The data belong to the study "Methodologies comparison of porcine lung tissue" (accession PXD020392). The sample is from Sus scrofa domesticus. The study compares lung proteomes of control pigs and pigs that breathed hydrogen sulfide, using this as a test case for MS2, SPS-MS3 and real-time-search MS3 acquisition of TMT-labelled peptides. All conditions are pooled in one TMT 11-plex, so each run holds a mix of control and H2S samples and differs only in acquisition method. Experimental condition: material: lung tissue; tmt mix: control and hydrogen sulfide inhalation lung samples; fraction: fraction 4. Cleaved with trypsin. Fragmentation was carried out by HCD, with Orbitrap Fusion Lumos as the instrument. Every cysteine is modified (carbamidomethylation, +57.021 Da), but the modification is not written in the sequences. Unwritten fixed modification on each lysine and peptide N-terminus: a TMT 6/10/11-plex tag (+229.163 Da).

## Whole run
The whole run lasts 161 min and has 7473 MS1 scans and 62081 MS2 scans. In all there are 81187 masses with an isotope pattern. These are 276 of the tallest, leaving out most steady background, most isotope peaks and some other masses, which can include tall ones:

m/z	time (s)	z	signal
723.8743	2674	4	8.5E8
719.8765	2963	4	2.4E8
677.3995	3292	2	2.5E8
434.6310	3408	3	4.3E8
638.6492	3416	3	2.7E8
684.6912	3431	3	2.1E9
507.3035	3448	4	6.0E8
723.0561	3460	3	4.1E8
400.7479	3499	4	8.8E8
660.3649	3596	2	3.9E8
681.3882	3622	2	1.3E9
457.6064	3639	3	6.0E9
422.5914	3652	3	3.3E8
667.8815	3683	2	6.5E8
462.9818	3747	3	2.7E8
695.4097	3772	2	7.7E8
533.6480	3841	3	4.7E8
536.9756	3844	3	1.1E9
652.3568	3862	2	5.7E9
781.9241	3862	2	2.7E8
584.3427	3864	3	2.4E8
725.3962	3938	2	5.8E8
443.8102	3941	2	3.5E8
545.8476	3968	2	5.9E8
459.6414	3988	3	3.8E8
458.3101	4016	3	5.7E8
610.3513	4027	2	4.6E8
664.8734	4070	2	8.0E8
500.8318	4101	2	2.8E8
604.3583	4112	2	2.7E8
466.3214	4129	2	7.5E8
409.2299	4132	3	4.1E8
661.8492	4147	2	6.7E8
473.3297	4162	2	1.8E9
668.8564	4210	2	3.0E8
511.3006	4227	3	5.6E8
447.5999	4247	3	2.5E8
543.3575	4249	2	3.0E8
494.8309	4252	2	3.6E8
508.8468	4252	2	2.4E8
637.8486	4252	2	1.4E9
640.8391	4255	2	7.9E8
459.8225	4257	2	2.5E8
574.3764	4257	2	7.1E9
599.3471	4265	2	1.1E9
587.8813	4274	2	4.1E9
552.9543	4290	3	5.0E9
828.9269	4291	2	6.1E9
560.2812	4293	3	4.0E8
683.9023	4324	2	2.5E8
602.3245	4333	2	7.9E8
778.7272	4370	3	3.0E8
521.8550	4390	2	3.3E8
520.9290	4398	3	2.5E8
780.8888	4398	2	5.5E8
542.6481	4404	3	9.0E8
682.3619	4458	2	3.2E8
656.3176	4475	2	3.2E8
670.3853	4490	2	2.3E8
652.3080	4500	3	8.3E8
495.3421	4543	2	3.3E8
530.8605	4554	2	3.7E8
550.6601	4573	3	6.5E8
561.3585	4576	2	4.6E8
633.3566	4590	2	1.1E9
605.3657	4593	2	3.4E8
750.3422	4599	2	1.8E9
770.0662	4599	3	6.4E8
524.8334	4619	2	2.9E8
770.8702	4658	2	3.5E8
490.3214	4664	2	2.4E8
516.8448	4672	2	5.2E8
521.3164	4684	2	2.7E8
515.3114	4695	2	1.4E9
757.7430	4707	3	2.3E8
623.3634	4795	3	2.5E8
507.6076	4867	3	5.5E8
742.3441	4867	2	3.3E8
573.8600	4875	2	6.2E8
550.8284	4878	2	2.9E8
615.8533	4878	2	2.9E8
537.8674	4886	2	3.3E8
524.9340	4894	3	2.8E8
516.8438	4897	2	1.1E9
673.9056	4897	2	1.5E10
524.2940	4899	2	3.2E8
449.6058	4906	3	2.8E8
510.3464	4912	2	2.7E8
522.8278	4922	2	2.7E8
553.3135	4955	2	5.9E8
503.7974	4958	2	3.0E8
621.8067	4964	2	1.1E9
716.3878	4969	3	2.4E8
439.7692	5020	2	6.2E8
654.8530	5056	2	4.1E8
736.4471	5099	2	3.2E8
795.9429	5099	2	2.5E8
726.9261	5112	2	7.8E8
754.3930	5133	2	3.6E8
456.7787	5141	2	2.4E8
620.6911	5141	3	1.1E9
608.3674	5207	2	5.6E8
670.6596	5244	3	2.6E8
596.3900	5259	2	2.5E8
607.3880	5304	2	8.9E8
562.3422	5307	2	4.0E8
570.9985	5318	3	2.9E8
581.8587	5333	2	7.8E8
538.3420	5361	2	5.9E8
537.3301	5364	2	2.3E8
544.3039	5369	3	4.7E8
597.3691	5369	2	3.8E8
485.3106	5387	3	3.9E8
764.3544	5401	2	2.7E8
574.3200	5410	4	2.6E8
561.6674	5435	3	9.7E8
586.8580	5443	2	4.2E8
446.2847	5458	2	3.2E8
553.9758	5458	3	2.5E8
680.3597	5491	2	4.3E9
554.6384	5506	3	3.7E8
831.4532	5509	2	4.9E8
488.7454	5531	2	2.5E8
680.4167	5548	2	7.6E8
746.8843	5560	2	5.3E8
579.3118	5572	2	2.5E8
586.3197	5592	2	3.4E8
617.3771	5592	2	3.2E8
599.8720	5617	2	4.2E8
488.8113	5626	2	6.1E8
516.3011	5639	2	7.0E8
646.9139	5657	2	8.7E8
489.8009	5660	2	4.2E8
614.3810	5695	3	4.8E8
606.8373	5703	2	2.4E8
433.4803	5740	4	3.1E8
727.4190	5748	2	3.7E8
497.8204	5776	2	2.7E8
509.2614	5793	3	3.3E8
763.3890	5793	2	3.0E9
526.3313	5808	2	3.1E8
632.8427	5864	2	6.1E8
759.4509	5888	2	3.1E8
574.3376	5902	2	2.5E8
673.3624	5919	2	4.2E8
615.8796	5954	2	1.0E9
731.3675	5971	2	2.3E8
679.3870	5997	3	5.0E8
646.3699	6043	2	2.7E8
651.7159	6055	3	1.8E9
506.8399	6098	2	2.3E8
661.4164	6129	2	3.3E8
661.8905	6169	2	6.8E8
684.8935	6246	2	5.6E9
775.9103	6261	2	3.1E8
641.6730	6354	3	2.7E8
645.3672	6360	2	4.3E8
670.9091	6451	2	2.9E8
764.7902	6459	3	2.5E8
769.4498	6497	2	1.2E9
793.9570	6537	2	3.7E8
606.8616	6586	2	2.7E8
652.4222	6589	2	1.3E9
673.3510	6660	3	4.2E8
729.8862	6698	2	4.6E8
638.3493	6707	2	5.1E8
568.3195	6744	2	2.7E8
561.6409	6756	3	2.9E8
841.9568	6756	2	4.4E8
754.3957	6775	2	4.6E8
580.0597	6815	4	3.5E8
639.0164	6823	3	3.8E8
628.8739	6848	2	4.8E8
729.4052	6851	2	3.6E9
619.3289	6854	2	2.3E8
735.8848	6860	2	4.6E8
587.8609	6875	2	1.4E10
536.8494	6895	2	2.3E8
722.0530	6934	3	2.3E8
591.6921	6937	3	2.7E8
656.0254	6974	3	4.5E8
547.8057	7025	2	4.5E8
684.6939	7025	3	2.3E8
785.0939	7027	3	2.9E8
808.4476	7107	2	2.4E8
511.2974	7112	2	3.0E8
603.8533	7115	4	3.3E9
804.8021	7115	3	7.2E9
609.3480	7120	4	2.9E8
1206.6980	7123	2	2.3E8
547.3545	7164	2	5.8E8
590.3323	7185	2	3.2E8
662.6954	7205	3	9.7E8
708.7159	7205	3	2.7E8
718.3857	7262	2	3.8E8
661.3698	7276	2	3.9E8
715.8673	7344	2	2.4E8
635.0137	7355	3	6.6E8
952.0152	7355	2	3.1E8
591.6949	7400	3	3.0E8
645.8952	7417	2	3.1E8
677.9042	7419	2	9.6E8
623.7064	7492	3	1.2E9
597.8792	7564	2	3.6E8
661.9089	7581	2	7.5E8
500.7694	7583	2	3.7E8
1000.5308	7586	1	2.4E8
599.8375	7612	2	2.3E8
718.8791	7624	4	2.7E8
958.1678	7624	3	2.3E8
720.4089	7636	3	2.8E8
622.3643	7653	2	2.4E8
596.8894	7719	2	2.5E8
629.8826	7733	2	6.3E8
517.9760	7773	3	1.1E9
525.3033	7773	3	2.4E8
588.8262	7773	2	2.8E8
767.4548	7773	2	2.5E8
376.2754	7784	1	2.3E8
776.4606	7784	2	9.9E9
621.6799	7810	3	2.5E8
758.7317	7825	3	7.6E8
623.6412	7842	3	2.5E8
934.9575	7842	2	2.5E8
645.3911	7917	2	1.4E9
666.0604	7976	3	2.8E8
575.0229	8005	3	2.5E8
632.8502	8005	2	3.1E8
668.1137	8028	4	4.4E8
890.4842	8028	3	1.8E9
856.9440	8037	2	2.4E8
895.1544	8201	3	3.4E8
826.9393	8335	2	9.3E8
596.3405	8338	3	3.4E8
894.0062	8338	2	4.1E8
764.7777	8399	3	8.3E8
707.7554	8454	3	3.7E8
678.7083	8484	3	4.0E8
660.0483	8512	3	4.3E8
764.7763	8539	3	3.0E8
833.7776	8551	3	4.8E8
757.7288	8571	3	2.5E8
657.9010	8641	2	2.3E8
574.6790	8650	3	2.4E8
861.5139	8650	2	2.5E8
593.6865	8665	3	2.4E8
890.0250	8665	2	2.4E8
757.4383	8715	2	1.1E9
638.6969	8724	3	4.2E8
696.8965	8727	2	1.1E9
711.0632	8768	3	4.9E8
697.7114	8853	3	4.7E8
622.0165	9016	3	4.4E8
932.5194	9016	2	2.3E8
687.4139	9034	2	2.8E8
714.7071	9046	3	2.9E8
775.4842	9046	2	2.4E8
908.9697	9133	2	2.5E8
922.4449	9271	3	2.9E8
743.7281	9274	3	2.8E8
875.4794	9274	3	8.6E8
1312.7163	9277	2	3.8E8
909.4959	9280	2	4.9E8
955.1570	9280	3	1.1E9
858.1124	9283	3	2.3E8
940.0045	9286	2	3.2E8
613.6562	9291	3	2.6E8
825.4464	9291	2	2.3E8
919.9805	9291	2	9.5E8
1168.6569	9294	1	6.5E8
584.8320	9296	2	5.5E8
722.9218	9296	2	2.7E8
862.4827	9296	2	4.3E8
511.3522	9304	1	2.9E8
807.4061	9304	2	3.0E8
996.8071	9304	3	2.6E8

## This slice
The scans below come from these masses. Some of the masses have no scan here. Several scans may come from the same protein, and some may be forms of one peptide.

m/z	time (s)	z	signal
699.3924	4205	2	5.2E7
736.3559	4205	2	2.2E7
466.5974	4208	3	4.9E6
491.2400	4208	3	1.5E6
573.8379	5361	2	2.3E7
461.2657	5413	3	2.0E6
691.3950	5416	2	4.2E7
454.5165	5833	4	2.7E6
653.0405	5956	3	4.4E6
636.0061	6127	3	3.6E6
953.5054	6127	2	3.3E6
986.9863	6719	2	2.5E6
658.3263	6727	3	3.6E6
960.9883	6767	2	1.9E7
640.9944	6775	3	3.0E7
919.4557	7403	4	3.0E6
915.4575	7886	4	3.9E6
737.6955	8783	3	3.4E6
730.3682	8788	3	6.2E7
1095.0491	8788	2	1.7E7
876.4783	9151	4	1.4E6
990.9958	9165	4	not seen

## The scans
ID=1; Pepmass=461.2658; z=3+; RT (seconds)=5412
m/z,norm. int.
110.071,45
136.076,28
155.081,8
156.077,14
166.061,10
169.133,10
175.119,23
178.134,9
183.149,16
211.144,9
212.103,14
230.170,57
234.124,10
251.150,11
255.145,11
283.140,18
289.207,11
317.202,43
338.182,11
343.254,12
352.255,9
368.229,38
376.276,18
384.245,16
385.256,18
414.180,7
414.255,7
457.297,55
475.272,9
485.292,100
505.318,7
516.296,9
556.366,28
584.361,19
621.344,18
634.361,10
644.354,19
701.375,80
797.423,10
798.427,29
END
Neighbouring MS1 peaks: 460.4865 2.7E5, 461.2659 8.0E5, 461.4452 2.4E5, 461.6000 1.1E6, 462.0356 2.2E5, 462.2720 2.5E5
Peptide call: SPAVPGGAMPIR, 99%
Explained peaks:
ion	m/z
internal PG	155.08
y1	175.12
internal PI-CO	183.15
internal PI	211.14
internal PGG	212.10
whole tag	230.17
internal PGGA	283.14
a1	289.21
b1	317.20
y3-NH3	368.23
y3	385.26
internal PGGAM	414.18
b2	414.26
a3	457.30
b3	485.29
y4	516.30
a4	556.37
b4	584.36
y6	644.35
y7	701.38
y8	798.43

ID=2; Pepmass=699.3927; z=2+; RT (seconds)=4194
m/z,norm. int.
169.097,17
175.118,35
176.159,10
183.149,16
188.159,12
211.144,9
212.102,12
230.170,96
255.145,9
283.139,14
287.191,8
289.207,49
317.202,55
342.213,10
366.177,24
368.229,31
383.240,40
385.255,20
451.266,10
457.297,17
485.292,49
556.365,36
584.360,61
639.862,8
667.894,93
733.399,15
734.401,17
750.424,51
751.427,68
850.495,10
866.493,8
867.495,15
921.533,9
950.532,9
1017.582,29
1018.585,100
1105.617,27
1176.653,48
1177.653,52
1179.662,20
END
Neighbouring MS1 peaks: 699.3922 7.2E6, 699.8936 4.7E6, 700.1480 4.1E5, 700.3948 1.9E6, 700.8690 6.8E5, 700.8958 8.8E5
Compared with scan 1, the neutral mass is about 16.00 Da heavier. Shared peaks include that scan's b1, b3, b4, y1 and y3.
Peptide call: SPAVPGGAM[Oxidation]PIR, 99%
Explained peaks:
ion	m/z
y1	175.12
internal PGG	212.10
whole tag	230.17
internal PGGA	283.14
a1	289.21
b1	317.20
y3-NH3	368.23
y3	385.26
a3	457.30
b3	485.29
a4	556.37
b4	584.36
y8-CH4SO	750.42
b8	866.49
y11-CH4SO	1017.58

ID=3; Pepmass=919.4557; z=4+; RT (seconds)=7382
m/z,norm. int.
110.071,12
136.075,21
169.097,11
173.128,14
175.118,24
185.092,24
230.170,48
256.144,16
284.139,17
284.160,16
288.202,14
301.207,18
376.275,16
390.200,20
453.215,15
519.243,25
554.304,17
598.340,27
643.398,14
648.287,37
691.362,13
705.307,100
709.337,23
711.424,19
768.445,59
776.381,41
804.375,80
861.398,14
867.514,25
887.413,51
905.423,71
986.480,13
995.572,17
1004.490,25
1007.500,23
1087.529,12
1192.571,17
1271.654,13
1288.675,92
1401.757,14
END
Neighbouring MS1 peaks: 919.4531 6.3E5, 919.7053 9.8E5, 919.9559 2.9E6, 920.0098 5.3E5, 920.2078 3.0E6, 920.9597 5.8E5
Peptide call: CEEGVTVTTPSM[Oxidation]SGTGSYLALPALTNTHHELR, 90%
Explained peaks:
ion	m/z
immonium H	110.07
immonium Y	136.08
internal PA	169.10
y1	175.12
internal PS	185.09
whole tag	230.17
y2	288.20
b1	390.20
b2	519.24
y4	554.30
b3	648.29
y5	691.36
b4	705.31
a5	776.38
b5	804.38
b6-H2O	887.41
b6	905.42
b7-H2O	986.48
b7	1004.49
y8	1007.50
b8-H2O	1087.53
y11-NH3	1271.65
y11	1288.68
y12	1401.76
Probably co-isolated: APEALGVQAPWAGSPSGELPGHQDR, 3+, precursor 919.47. Ions: b4 598.34, y6 709.34, b5 711.42, b6 768.45, b7 867.51, b8 995.57, y11 1192.57

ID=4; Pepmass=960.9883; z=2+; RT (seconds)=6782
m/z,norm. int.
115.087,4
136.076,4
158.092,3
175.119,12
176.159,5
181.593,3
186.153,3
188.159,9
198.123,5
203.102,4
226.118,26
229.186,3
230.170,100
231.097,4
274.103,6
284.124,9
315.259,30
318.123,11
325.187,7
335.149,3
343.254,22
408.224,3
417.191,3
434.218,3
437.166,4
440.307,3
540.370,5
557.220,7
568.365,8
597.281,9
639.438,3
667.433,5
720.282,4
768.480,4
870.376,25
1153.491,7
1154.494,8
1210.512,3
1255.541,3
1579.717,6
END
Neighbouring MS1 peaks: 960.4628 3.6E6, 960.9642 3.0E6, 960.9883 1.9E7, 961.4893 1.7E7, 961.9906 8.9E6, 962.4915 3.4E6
Peptide call: LPQVTPADSGEYVCR, 99%
Explained peaks:
ion	m/z
immonium Y	136.08
y1-NH3	158.09
y1	175.12
internal PQ-CO	198.12
internal PQ	226.12
whole tag	230.17
internal ADS	274.10
internal PAD	284.12
a1	315.26
y2-NH3	318.12
internal PQV	325.19
y2	335.15
b1	343.25
y3-NH3	417.19
y3	434.22
internal SGEY	437.17
b2	440.31
a3	540.37
internal PADSGE	557.22
b3	568.37
y4	597.28
a4	639.44
b4	667.43
b5	768.48
y7	870.38
y10	1153.49
y10 iso1	1154.49

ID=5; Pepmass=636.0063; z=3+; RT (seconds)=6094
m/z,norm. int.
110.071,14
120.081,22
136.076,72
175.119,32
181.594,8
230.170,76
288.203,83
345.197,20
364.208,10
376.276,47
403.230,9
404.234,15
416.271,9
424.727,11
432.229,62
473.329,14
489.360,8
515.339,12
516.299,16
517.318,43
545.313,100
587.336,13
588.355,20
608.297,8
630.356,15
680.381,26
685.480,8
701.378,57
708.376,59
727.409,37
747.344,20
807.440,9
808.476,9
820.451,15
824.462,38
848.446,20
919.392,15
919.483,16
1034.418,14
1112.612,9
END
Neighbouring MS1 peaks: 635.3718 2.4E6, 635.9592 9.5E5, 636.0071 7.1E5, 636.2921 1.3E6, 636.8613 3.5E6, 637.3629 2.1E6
Peptide call: TQGANFAYPPGSTPIR, 99%
Explained peaks:
ion	m/z
immonium F	120.08
immonium Y	136.08
y1	175.12
whole tag	230.17
y2	288.20
y7(2+)	364.21
b3	516.30
b4	587.34
y6	630.36
b5	701.38
y7	727.41
y8-NH3	807.44
a6	820.45
y8	824.46
b6	848.45
b7	919.48

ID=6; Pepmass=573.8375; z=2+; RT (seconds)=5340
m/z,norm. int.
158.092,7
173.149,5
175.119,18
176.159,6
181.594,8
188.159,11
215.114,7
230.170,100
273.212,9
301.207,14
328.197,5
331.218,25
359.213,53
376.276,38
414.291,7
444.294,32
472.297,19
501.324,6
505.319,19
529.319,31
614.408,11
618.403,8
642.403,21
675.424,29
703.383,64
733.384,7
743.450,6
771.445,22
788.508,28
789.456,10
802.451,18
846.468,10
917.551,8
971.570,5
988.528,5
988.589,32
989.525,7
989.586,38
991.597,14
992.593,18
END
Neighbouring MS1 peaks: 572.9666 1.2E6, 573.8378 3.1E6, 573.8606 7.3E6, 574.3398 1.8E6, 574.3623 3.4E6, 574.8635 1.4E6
Peptide call: ALSSDVLGR, 99%
Explained peaks:
ion	m/z
y1-NH3	158.09
y1	175.12
y2-NH3	215.11
whole tag	230.17
a1	273.21
b1	301.21
y3-NH3	328.20
b2	414.29
y4	444.29
b3	501.32
b5	703.38
y7	733.38
b6	802.45
y8	846.47

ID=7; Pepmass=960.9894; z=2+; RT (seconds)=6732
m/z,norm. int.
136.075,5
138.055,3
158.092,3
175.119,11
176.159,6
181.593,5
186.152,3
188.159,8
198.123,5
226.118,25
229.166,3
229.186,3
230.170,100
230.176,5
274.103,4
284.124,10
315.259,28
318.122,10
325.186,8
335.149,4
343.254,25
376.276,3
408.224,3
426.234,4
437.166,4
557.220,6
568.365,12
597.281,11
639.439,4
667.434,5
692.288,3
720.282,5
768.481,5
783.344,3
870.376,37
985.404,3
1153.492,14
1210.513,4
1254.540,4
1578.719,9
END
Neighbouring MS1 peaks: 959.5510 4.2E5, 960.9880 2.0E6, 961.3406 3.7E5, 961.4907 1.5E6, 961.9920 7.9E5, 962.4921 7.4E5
Same precursor as scan 4. The peaks in common include that scan's b3, b4, b5, y1, y2, y4, y7 and y10.
Peptide call: LPQVTPADSGEYVCR, 99%
Explained peaks:
ion	m/z
immonium Y	136.08
y1-NH3	158.09
y1	175.12
internal PQ-CO	198.12
internal PQ	226.12
whole tag	230.17
internal ADS	274.10
internal PAD	284.12
a1	315.26
y2-NH3	318.12
internal PQV	325.19
y2	335.15
b1	343.25
internal PQVT	426.23
internal SGEY	437.17
internal PADSGE	557.22
b3	568.37
y4	597.28
a4	639.44
b4	667.43
b5	768.48
y6	783.34
y7	870.38
y8	985.40
y10	1153.49
y11	1254.54
y14	1578.72

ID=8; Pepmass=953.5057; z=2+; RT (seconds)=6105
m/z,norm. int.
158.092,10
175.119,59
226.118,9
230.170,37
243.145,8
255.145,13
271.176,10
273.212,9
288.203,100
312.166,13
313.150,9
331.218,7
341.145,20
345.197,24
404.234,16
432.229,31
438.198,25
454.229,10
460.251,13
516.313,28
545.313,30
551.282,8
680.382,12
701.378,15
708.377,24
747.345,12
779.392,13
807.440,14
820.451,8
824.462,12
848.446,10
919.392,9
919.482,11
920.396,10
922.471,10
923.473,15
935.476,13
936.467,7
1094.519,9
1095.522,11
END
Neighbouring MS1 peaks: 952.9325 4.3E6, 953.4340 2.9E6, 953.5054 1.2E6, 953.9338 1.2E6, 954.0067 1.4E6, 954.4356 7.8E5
The same neutral mass as scan 5, in a different charge state and at about the same time. The peaks in common include that scan's b5, b6, b7, y1, y2 and y8.
Peptide call: TQGANFAYPPGSTPIR, 90%
Explained peaks:
ion	m/z
y1-NH3	158.09
y1	175.12
whole tag	230.17
y2-NH3	271.18
y2	288.20
b1	331.22
b5	701.38
y15-H2O(2+)	779.39
y8-NH3	807.44
a6	820.45
y8	824.46
b6	848.45
b7	919.48
Probably co-isolated: DSLYVDGDCTM[Oxidation]DIR, 2+, precursor 952.93. Ions: b2 432.23, b3 545.31, b4 708.38, b6 922.47, b8 1094.52

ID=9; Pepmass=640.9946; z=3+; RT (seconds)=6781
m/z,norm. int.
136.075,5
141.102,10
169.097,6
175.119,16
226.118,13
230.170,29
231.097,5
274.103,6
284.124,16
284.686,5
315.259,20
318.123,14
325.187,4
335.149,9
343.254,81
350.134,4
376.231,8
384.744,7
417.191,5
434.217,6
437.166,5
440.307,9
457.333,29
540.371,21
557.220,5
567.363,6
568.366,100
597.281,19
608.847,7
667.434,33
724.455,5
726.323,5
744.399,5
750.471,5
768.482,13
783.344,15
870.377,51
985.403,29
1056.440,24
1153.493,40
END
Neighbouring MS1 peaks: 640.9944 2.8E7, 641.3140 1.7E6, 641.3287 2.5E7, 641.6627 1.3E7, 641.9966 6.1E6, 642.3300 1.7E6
Same neutral mass as scan 4, at another charge and at about the same time. Shared peaks include that scan's b4, b5, y1, y2, y3, y4, y7 and y10.
Peptide call: LPQVTPADSGEYVCR, 99%
Explained peaks:
ion	m/z
immonium Y	136.08
internal PA-CO	141.10
internal PA	169.10
y1	175.12
internal PQ	226.12
whole tag	230.17
internal ADS	274.10
internal PAD	284.12
a1	315.26
y2-NH3	318.12
internal PQV	325.19
y2	335.15
b1	343.25
internal GEY	350.13
y3-NH3	417.19
y3	434.22
internal SGEY	437.17
b2	440.31
a3	540.37
internal PADSGE	557.22
b3	568.37
y4	597.28
b4	667.43
y5	726.32
b5-H2O	750.47
b5	768.48
y6	783.34
y7	870.38
y8	985.40
y9	1056.44
y10	1153.49

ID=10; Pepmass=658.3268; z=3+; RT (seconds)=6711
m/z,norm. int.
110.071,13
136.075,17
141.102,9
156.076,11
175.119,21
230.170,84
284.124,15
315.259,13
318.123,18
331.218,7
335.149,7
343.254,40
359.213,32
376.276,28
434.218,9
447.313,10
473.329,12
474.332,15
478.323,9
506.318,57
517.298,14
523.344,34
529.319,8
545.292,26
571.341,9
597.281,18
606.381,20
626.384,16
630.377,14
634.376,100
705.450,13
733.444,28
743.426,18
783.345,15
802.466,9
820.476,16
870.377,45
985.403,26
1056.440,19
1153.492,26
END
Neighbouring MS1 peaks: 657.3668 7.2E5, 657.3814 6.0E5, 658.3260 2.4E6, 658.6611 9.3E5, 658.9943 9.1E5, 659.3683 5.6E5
Peptide call: LYQVSPADSGEYVCR, 99%
Explained peaks:
ion	m/z
immonium Y	136.08
y1	175.12
whole tag	230.17
internal PAD	284.12
a1	315.26
y2-NH3	318.12
y2	335.15
b1	343.25
y3	434.22
a2	478.32
b2	506.32
y4	597.28
a3	606.38
b3	634.38
a4	705.45
b4	733.44
y6	783.35
b5-H2O	802.47
b5	820.48
y7	870.38
y8	985.40
y9	1056.44
y10	1153.49

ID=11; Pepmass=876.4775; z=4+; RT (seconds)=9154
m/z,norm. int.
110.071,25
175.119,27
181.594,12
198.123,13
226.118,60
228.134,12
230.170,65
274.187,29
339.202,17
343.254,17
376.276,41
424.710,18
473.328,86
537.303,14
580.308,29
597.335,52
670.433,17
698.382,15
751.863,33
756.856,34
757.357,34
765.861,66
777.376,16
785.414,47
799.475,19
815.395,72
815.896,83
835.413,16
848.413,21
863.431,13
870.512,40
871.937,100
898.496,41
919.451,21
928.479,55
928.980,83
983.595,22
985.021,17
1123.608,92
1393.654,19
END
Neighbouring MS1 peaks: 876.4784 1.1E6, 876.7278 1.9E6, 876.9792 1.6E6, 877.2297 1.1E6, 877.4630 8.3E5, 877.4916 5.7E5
Peptide call: CTATNAAGTTQSHVLLLVQALPQISTPPEVR, 99%
Explained peaks:
ion	m/z
immonium H	110.07
y1	175.12
internal PQ-CO	198.12
internal PQ	226.12
internal VQ	228.13
whole tag	230.17
y2	274.19
internal LPQ	339.20
y5-NH3	580.31
y5	597.34
y6	698.38
b13-H2O(2+)	756.86
b13-H2O(2+) iso1	757.36
b13(2+)	765.86
b5	777.38
y7	785.41
b14(2+)	815.40
b14(2+) iso1	815.90
b6	848.41
b15-NH3(2+)	863.43
b15(2+)	871.94
y8	898.50
b7	919.45
b16(2+)	928.48
b16(2+) iso1	928.98
b17(2+)	985.02
y10	1123.61
b12	1393.65

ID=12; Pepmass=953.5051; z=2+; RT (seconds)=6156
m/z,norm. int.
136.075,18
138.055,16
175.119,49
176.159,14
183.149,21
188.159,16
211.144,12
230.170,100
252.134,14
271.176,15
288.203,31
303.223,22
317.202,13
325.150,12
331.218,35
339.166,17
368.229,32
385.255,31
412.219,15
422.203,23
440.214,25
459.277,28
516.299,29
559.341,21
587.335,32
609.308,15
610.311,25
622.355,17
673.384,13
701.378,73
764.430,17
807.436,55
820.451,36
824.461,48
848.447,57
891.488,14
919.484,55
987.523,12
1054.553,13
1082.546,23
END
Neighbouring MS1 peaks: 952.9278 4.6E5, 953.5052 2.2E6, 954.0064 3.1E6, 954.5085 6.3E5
The same precursor as scan 8. Shared peaks include that scan's b1, b5, b6, b7, y1, y2 and y8.
Peptide call: TQGANFAYPPGSTPIR, 99%
Explained peaks:
ion	m/z
immonium Y	136.08
y1	175.12
internal PI-CO	183.15
internal PI	211.14
whole tag	230.17
internal PPG	252.13
y2-NH3	271.18
y2	288.20
a1	303.22
b1	331.22
internal PPGS	339.17
y3-NH3	368.23
y3	385.26
internal PPGST	440.21
b2	459.28
b3	516.30
a4	559.34
b4	587.34
a5	673.38
b5	701.38
y8-NH3	807.44
a6	820.45
y8	824.46
b6	848.45
a7	891.49
b7	919.48
y9	987.52
a8	1054.55
b8	1082.55

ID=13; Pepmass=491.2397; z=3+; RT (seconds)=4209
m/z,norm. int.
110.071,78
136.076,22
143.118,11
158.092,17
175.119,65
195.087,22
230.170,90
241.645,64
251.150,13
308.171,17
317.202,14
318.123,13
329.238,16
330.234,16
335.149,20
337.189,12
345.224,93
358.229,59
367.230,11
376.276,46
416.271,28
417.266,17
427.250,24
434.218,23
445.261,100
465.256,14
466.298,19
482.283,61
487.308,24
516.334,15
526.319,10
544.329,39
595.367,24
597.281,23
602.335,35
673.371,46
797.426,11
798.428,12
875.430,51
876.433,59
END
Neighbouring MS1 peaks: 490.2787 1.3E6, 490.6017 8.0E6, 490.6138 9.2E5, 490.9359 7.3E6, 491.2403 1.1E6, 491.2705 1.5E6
Peptide call: SVADSGEYVCR, 99%
Explained peaks:
ion	m/z
immonium Y	136.08
y1-NH3	158.09
y1	175.12
whole tag	230.17
b1	317.20
y2-NH3	318.12
y2	335.15
b2	416.27
y3	434.22
b3	487.31
y4	597.28
b4	602.34
b7	875.43

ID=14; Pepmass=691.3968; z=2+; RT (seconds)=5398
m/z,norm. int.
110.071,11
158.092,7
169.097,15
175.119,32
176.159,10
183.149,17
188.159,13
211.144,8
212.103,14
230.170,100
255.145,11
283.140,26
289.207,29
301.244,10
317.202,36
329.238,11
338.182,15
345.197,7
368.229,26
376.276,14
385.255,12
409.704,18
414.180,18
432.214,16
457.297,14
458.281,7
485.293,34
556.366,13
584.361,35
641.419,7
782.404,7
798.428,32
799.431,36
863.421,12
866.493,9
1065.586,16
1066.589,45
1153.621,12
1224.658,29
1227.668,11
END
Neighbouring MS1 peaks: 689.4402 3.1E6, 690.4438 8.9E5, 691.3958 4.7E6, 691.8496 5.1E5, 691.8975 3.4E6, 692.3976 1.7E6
The same neutral mass as scan 1, at another charge and at about the same time. Shared peaks include that scan's b1, b3, b4, y1, y3 and y8.
Peptide call: SPAVPGGAMPIR, 99%
Explained peaks:
ion	m/z
y1-NH3	158.09
y1	175.12
internal PGG	212.10
whole tag	230.17
internal PGGA	283.14
a1	289.21
b1	317.20
y3-NH3	368.23
y3	385.26
internal PGGAM	414.18
a3	457.30
b3	485.29
a4	556.37
b4	584.36
y8	798.43
b8	866.49
y11	1065.59

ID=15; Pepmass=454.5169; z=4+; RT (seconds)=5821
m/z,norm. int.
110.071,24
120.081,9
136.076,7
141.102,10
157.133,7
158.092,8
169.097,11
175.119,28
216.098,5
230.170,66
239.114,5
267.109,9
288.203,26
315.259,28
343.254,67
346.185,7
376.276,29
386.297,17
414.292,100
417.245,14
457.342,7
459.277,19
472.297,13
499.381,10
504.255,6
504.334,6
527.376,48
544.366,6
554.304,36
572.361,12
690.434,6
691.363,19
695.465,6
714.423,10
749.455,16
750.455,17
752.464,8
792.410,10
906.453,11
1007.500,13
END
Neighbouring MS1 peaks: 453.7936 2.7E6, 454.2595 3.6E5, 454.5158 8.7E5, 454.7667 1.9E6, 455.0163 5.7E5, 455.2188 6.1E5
Relative to scan 3, this peptide measures about 1859.76 Da lighter. The peaks in common include that scan's y1, y2, y4, y5 and y8.
Peptide call: LALPALTNTHHELR, 99%
Explained peaks:
ion	m/z
immonium H	110.07
internal PA-CO	141.10
y1-NH3	158.09
internal PA	169.10
y1	175.12
internal TN	216.10
whole tag	230.17
internal TH	239.11
internal HE	267.11
y2	288.20
a1	315.26
b1	343.25
y5(2+)	346.19
a2	386.30
b2	414.29
y3	417.25
a3	499.38
y8(2+)	504.26
b3	527.38
y4	554.30
y5	691.36
b5	695.47
y6	792.41
y7	906.45
y8	1007.50

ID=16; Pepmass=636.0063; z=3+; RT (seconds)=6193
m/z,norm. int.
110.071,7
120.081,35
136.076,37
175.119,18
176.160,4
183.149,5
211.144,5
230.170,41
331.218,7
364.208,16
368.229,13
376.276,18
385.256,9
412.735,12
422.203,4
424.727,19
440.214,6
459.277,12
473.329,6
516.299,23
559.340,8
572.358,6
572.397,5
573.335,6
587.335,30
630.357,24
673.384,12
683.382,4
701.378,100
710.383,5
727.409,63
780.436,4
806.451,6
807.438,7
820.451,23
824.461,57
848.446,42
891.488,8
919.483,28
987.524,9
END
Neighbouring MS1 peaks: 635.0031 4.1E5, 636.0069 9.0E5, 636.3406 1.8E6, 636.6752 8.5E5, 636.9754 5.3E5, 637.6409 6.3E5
Same precursor as scan 5, but 2 min later. Shared peaks include that scan's b5, b6, b7, y1, y6, y7, y7(2+) and y8.
Peptide call: TQGANFAYPPGSTPIR, 99%
Explained peaks:
ion	m/z
immonium F	120.08
immonium Y	136.08
y1	175.12
internal PI-CO	183.15
internal PI	211.14
whole tag	230.17
b1	331.22
y7(2+)	364.21
y3-NH3	368.23
y3	385.26
y8(2+)	412.74
internal PPGST	440.21
b2	459.28
b3	516.30
a4	559.34
y5	573.34
b4	587.34
y6	630.36
a5	673.38
b5	701.38
y7-NH3	710.38
y7	727.41
y8-H2O	806.45
y8-NH3	807.44
a6	820.45
y8	824.46
b6	848.45
a7	891.49
b7	919.48
y9	987.52

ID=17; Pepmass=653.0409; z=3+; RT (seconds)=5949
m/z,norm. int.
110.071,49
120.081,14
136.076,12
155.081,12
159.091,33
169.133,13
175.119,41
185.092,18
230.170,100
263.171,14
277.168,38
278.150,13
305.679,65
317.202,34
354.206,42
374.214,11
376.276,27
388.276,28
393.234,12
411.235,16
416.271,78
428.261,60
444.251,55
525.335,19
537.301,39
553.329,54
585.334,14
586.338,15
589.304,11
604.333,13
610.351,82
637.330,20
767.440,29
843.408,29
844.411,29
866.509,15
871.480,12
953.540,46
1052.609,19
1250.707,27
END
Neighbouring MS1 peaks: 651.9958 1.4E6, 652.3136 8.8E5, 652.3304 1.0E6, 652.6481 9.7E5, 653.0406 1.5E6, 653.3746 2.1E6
Peptide call: SVHGPPTVSVLPEGPVR, 99%
Explained peaks:
ion	m/z
immonium H	110.07
internal GP	155.08
y1	175.12
whole tag	230.17
b3(2+)	277.17
b4(2+)	305.68
b1	317.20
b5(2+)	354.21
a2	388.28
y4-NH3	411.24
b2	416.27
y4	428.26
b7-H2O(2+)	444.25
a3	525.34
b9-H2O(2+)	537.30
b3	553.33
b4	610.35
y6-NH3	637.33
y7	767.44
y8	866.51
y9	953.54
y10	1052.61
y12	1250.71

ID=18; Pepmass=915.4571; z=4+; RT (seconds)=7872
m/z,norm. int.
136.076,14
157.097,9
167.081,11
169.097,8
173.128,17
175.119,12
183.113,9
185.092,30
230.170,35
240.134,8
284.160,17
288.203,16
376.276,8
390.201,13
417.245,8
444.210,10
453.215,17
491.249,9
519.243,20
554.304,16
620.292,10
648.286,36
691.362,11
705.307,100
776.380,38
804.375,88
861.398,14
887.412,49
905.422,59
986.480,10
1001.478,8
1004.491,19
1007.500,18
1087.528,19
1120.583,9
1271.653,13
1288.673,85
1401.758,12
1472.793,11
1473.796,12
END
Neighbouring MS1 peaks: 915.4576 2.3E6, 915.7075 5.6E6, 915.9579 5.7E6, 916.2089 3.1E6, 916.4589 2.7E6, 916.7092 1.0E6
Relative to scan 3, this peptide measures about 15.99 Da lighter. The peaks in common include scan 3's b7, y1, y2, y4, y5, y8, y11 and y12.
Peptide call: CEEGVTVTTPSMSGTGSYLALPALTNTHHELR, 99%
Explained peaks:
ion	m/z
immonium Y	136.08
internal GV	157.10
internal PS-H2O	167.08
internal PA	169.10
y1	175.12
internal PS	185.09
whole tag	230.17
y2	288.20
b1	390.20
y3	417.25
a2	491.25
b2	519.24
y4	554.30
a3	620.29
b3	648.29
y5	691.36
b4	705.31
a5	776.38
b5	804.38
b6-H2O	887.41
b6	905.42
b7-H2O	986.48
b7	1004.49
y8	1007.50
b8-H2O	1087.53
y9	1120.58
y11-NH3	1271.65
y11	1288.67
y12	1401.76
y13	1472.79
y13 iso1	1473.80

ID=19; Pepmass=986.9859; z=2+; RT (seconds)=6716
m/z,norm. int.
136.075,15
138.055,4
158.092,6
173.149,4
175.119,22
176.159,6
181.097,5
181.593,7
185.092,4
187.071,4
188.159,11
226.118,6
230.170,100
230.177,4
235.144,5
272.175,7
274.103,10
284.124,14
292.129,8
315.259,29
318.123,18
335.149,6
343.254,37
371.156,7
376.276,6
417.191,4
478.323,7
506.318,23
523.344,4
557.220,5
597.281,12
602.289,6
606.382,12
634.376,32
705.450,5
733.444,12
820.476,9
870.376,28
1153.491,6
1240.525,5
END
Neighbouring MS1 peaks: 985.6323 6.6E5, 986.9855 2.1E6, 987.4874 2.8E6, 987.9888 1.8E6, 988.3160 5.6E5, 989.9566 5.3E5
Same neutral mass as scan 10, in a different charge state and at about the same time. Recurring here: that scan's b3, b4, b5, y1, y2, y4, y7 and y10.
Peptide call: LYQVSPADSGEYVCR, 99%
Explained peaks:
ion	m/z
immonium Y	136.08
y1-NH3	158.09
y1	175.12
internal SP	185.09
internal AD	187.07
whole tag	230.17
internal ADS	274.10
internal PAD	284.12
internal YQ	292.13
a1	315.26
y2-NH3	318.12
y2	335.15
b1	343.25
internal SPAD	371.16
y3-NH3	417.19
a2	478.32
b2	506.32
internal PADSGE	557.22
y4	597.28
a3	606.38
b3	634.38
a4	705.45
b4	733.44
b5	820.48
y7	870.38
y10	1153.49
y11	1240.53

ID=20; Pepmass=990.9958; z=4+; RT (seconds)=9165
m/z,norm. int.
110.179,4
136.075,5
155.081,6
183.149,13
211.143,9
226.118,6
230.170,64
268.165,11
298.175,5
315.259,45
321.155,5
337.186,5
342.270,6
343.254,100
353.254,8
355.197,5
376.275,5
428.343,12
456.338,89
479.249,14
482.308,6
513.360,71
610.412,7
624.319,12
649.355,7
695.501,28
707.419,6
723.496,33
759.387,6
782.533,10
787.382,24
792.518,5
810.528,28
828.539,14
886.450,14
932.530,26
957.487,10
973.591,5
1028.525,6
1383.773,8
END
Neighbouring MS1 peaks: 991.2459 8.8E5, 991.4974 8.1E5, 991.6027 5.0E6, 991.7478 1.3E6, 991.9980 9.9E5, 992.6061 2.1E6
Peptide call: GSYSYVAAGSSGNDYDLMAQPITPGPSIPGAPQPIPR, 90%
Explained peaks:
ion	m/z
immonium Y	136.08
whole tag	230.17
y4	482.31
b4	624.32
y6	707.42
a5	759.39
b5	787.38
b6	886.45
y9	932.53
b7	957.49
b8	1028.53
y14	1383.77

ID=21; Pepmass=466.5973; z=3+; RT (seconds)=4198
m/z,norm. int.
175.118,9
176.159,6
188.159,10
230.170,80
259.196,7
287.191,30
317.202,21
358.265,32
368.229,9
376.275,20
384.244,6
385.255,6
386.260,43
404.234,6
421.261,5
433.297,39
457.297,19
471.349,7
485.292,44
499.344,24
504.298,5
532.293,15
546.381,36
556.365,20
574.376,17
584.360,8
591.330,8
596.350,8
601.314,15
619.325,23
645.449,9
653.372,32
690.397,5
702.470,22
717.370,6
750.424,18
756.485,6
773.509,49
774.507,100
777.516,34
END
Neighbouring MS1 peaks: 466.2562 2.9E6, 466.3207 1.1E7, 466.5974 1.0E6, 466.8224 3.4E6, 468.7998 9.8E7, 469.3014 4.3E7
The same neutral mass as scan 2, in a different charge state and at about the same time. Shared peaks include scan 2's b1, b3, b4, y1 and y3.
Peptide call: SPAVPGGAM[Oxidation]PIR, 99%
Explained peaks:
ion	m/z
y1	175.12
whole tag	230.17
b1	317.20
y3-NH3	368.23
y3	385.26
a2	386.26
a3	457.30
b3	485.29
y4	532.29
a4	556.37
b4	584.36
y6-CH4SO	596.35
y7-CH4SO	653.37
y7	717.37
y8-CH4SO	750.42

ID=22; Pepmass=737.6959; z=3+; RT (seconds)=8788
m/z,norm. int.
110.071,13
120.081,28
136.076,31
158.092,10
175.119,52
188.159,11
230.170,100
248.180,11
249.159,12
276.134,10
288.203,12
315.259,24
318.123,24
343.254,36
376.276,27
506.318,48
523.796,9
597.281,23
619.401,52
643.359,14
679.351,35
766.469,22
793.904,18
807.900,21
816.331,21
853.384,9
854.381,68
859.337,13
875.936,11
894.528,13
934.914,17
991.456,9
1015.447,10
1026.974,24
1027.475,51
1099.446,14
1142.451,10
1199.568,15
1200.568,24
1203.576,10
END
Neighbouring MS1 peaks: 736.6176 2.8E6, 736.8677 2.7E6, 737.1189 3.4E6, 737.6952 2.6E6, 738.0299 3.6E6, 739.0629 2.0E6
Peptide call: LYIFQASPADAGEYVCR + a sodium ion in place of a proton (+21.982 Da) (site open), 90%
Explained peaks:
ion	m/z
immonium F	120.08
immonium Y	136.08
y1-NH3	158.09
y1	175.12
whole tag	230.17
internal FQ	276.13
a1	315.26
y2-NH3	318.12
b1	343.25
b2	506.32
y4	597.28
b3	619.40
b4	766.47
y15(2+)	853.38
y7	854.38
b5	894.53
y16(2+)	934.91
y10-NH3	1142.45

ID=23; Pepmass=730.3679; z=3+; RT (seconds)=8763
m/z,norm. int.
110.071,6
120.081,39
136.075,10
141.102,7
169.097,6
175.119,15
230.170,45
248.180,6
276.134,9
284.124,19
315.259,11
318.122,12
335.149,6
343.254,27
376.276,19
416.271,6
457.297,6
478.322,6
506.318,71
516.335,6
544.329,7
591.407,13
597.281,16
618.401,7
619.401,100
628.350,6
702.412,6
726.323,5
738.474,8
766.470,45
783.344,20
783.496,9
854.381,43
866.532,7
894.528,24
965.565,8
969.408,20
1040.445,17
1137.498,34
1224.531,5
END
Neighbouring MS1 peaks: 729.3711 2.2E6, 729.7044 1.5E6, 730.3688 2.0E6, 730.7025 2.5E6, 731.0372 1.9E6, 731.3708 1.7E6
Against scan 22, the neutral mass is about 21.98 Da lighter. The peaks in common include scan 22's b1, b2, b3, b4, b5, y1, y4 and y7.
Peptide call: LYIFQASPADAGEYVCR, 99%
Explained peaks:
ion	m/z
immonium F	120.08
immonium Y	136.08
internal PA-CO	141.10
internal PA	169.10
y1	175.12
whole tag	230.17
internal FQ	276.13
internal PAD	284.12
a1	315.26
y2-NH3	318.12
y2	335.15
b1	343.25
a2	478.32
b2	506.32
a3	591.41
y4	597.28
b3	619.40
y5	726.32
a4	738.47
b4	766.47
y6	783.34
y7	854.38
a5	866.53
b5	894.53
b6	965.57
y8	969.41
y9	1040.45
y10	1137.50
y11	1224.53

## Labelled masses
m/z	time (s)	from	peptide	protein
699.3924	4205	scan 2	SPAVPGGAM[Oxidation]PIR	Basement membrane-specific heparan sulfate proteoglycan core protein (A0A481BCW8)
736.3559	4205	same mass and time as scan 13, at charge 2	SVADSGEYVCR	Basement membrane-specific heparan sulfate proteoglycan core protein (A0A481BCW8)
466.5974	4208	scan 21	SPAVPGGAM[Oxidation]PIR	Basement membrane-specific heparan sulfate proteoglycan core protein (A0A481BCW8)
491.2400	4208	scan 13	SVADSGEYVCR	Basement membrane-specific heparan sulfate proteoglycan core protein (A0A481BCW8)
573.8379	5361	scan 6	ALSSDVLGR	T-complex protein 1 subunit eta (A0A480KDY2)
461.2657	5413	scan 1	SPAVPGGAMPIR	Basement membrane-specific heparan sulfate proteoglycan core protein (A0A481BCW8)
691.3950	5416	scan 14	SPAVPGGAMPIR	Basement membrane-specific heparan sulfate proteoglycan core protein (A0A481BCW8)
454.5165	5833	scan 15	LALPALTNTHHELR	Basement membrane-specific heparan sulfate proteoglycan core protein (A0A481BCW8)
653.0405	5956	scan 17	SVHGPPTVSVLPEGPVR	Basement membrane-specific heparan sulfate proteoglycan core protein (A0A481BCW8)
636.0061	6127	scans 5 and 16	TQGANFAYPPGSTPIR	Basement membrane-specific heparan sulfate proteoglycan core protein (A0A481BCW8)
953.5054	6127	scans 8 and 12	TQGANFAYPPGSTPIR	Basement membrane-specific heparan sulfate proteoglycan core protein (A0A481BCW8)
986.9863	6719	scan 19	LYQVSPADSGEYVCR	Basement membrane-specific heparan sulfate proteoglycan core protein (A0A481BCW8)
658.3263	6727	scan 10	LYQVSPADSGEYVCR	Basement membrane-specific heparan sulfate proteoglycan core protein (A0A481BCW8)
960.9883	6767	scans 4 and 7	LPQVTPADSGEYVCR	Basement membrane-specific heparan sulfate proteoglycan core protein (A0A481BCW8)
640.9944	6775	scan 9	LPQVTPADSGEYVCR	Basement membrane-specific heparan sulfate proteoglycan core protein (A0A481BCW8)
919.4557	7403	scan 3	CEEGVTVTTPSM[Oxidation]SGTGSYLALPALTNTHHELR	Basement membrane-specific heparan sulfate proteoglycan core protein (A0A481BCW8)
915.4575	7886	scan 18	CEEGVTVTTPSMSGTGSYLALPALTNTHHELR	Basement membrane-specific heparan sulfate proteoglycan core protein (A0A481BCW8)
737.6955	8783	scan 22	LYIFQASPADAGEYVCR, carrying a sodium ion in place of a proton (+21.982 Da) at an undetermined site	Basement membrane-specific heparan sulfate proteoglycan core protein (A0A481BCW8)
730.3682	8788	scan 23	LYIFQASPADAGEYVCR	Basement membrane-specific heparan sulfate proteoglycan core protein (A0A481BCW8)
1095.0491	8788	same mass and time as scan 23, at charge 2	LYIFQASPADAGEYVCR	Basement membrane-specific heparan sulfate proteoglycan core protein (A0A481BCW8)
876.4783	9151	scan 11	CTATNAAGTTQSHVLLLVQALPQISTPPEVR	Basement membrane-specific heparan sulfate proteoglycan core protein (A0A481BCW8)
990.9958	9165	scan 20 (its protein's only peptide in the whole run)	GSYSYVAAGSSGNDYDLMAQPITPGPSIPGAPQPIPR	KDM1A (rests on one peptide)

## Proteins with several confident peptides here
- Scans 1, 2, 3, 4, 5, 7, 8, 9, 10, 11, 12, 13, 14, 15, 16, 17, 18, 19, 21, 22 and 23: 10 peptides of Basement membrane-specific heparan sulfate proteoglycan core protein (A0A481BCW8). These scans cover residues 2310-2326, 2342-2357, 2407-2421, 2503-2517, 2700-2710, 2732-2743, 3120-3136, 3567-3597 and 3933-3964 of its 4403 residues.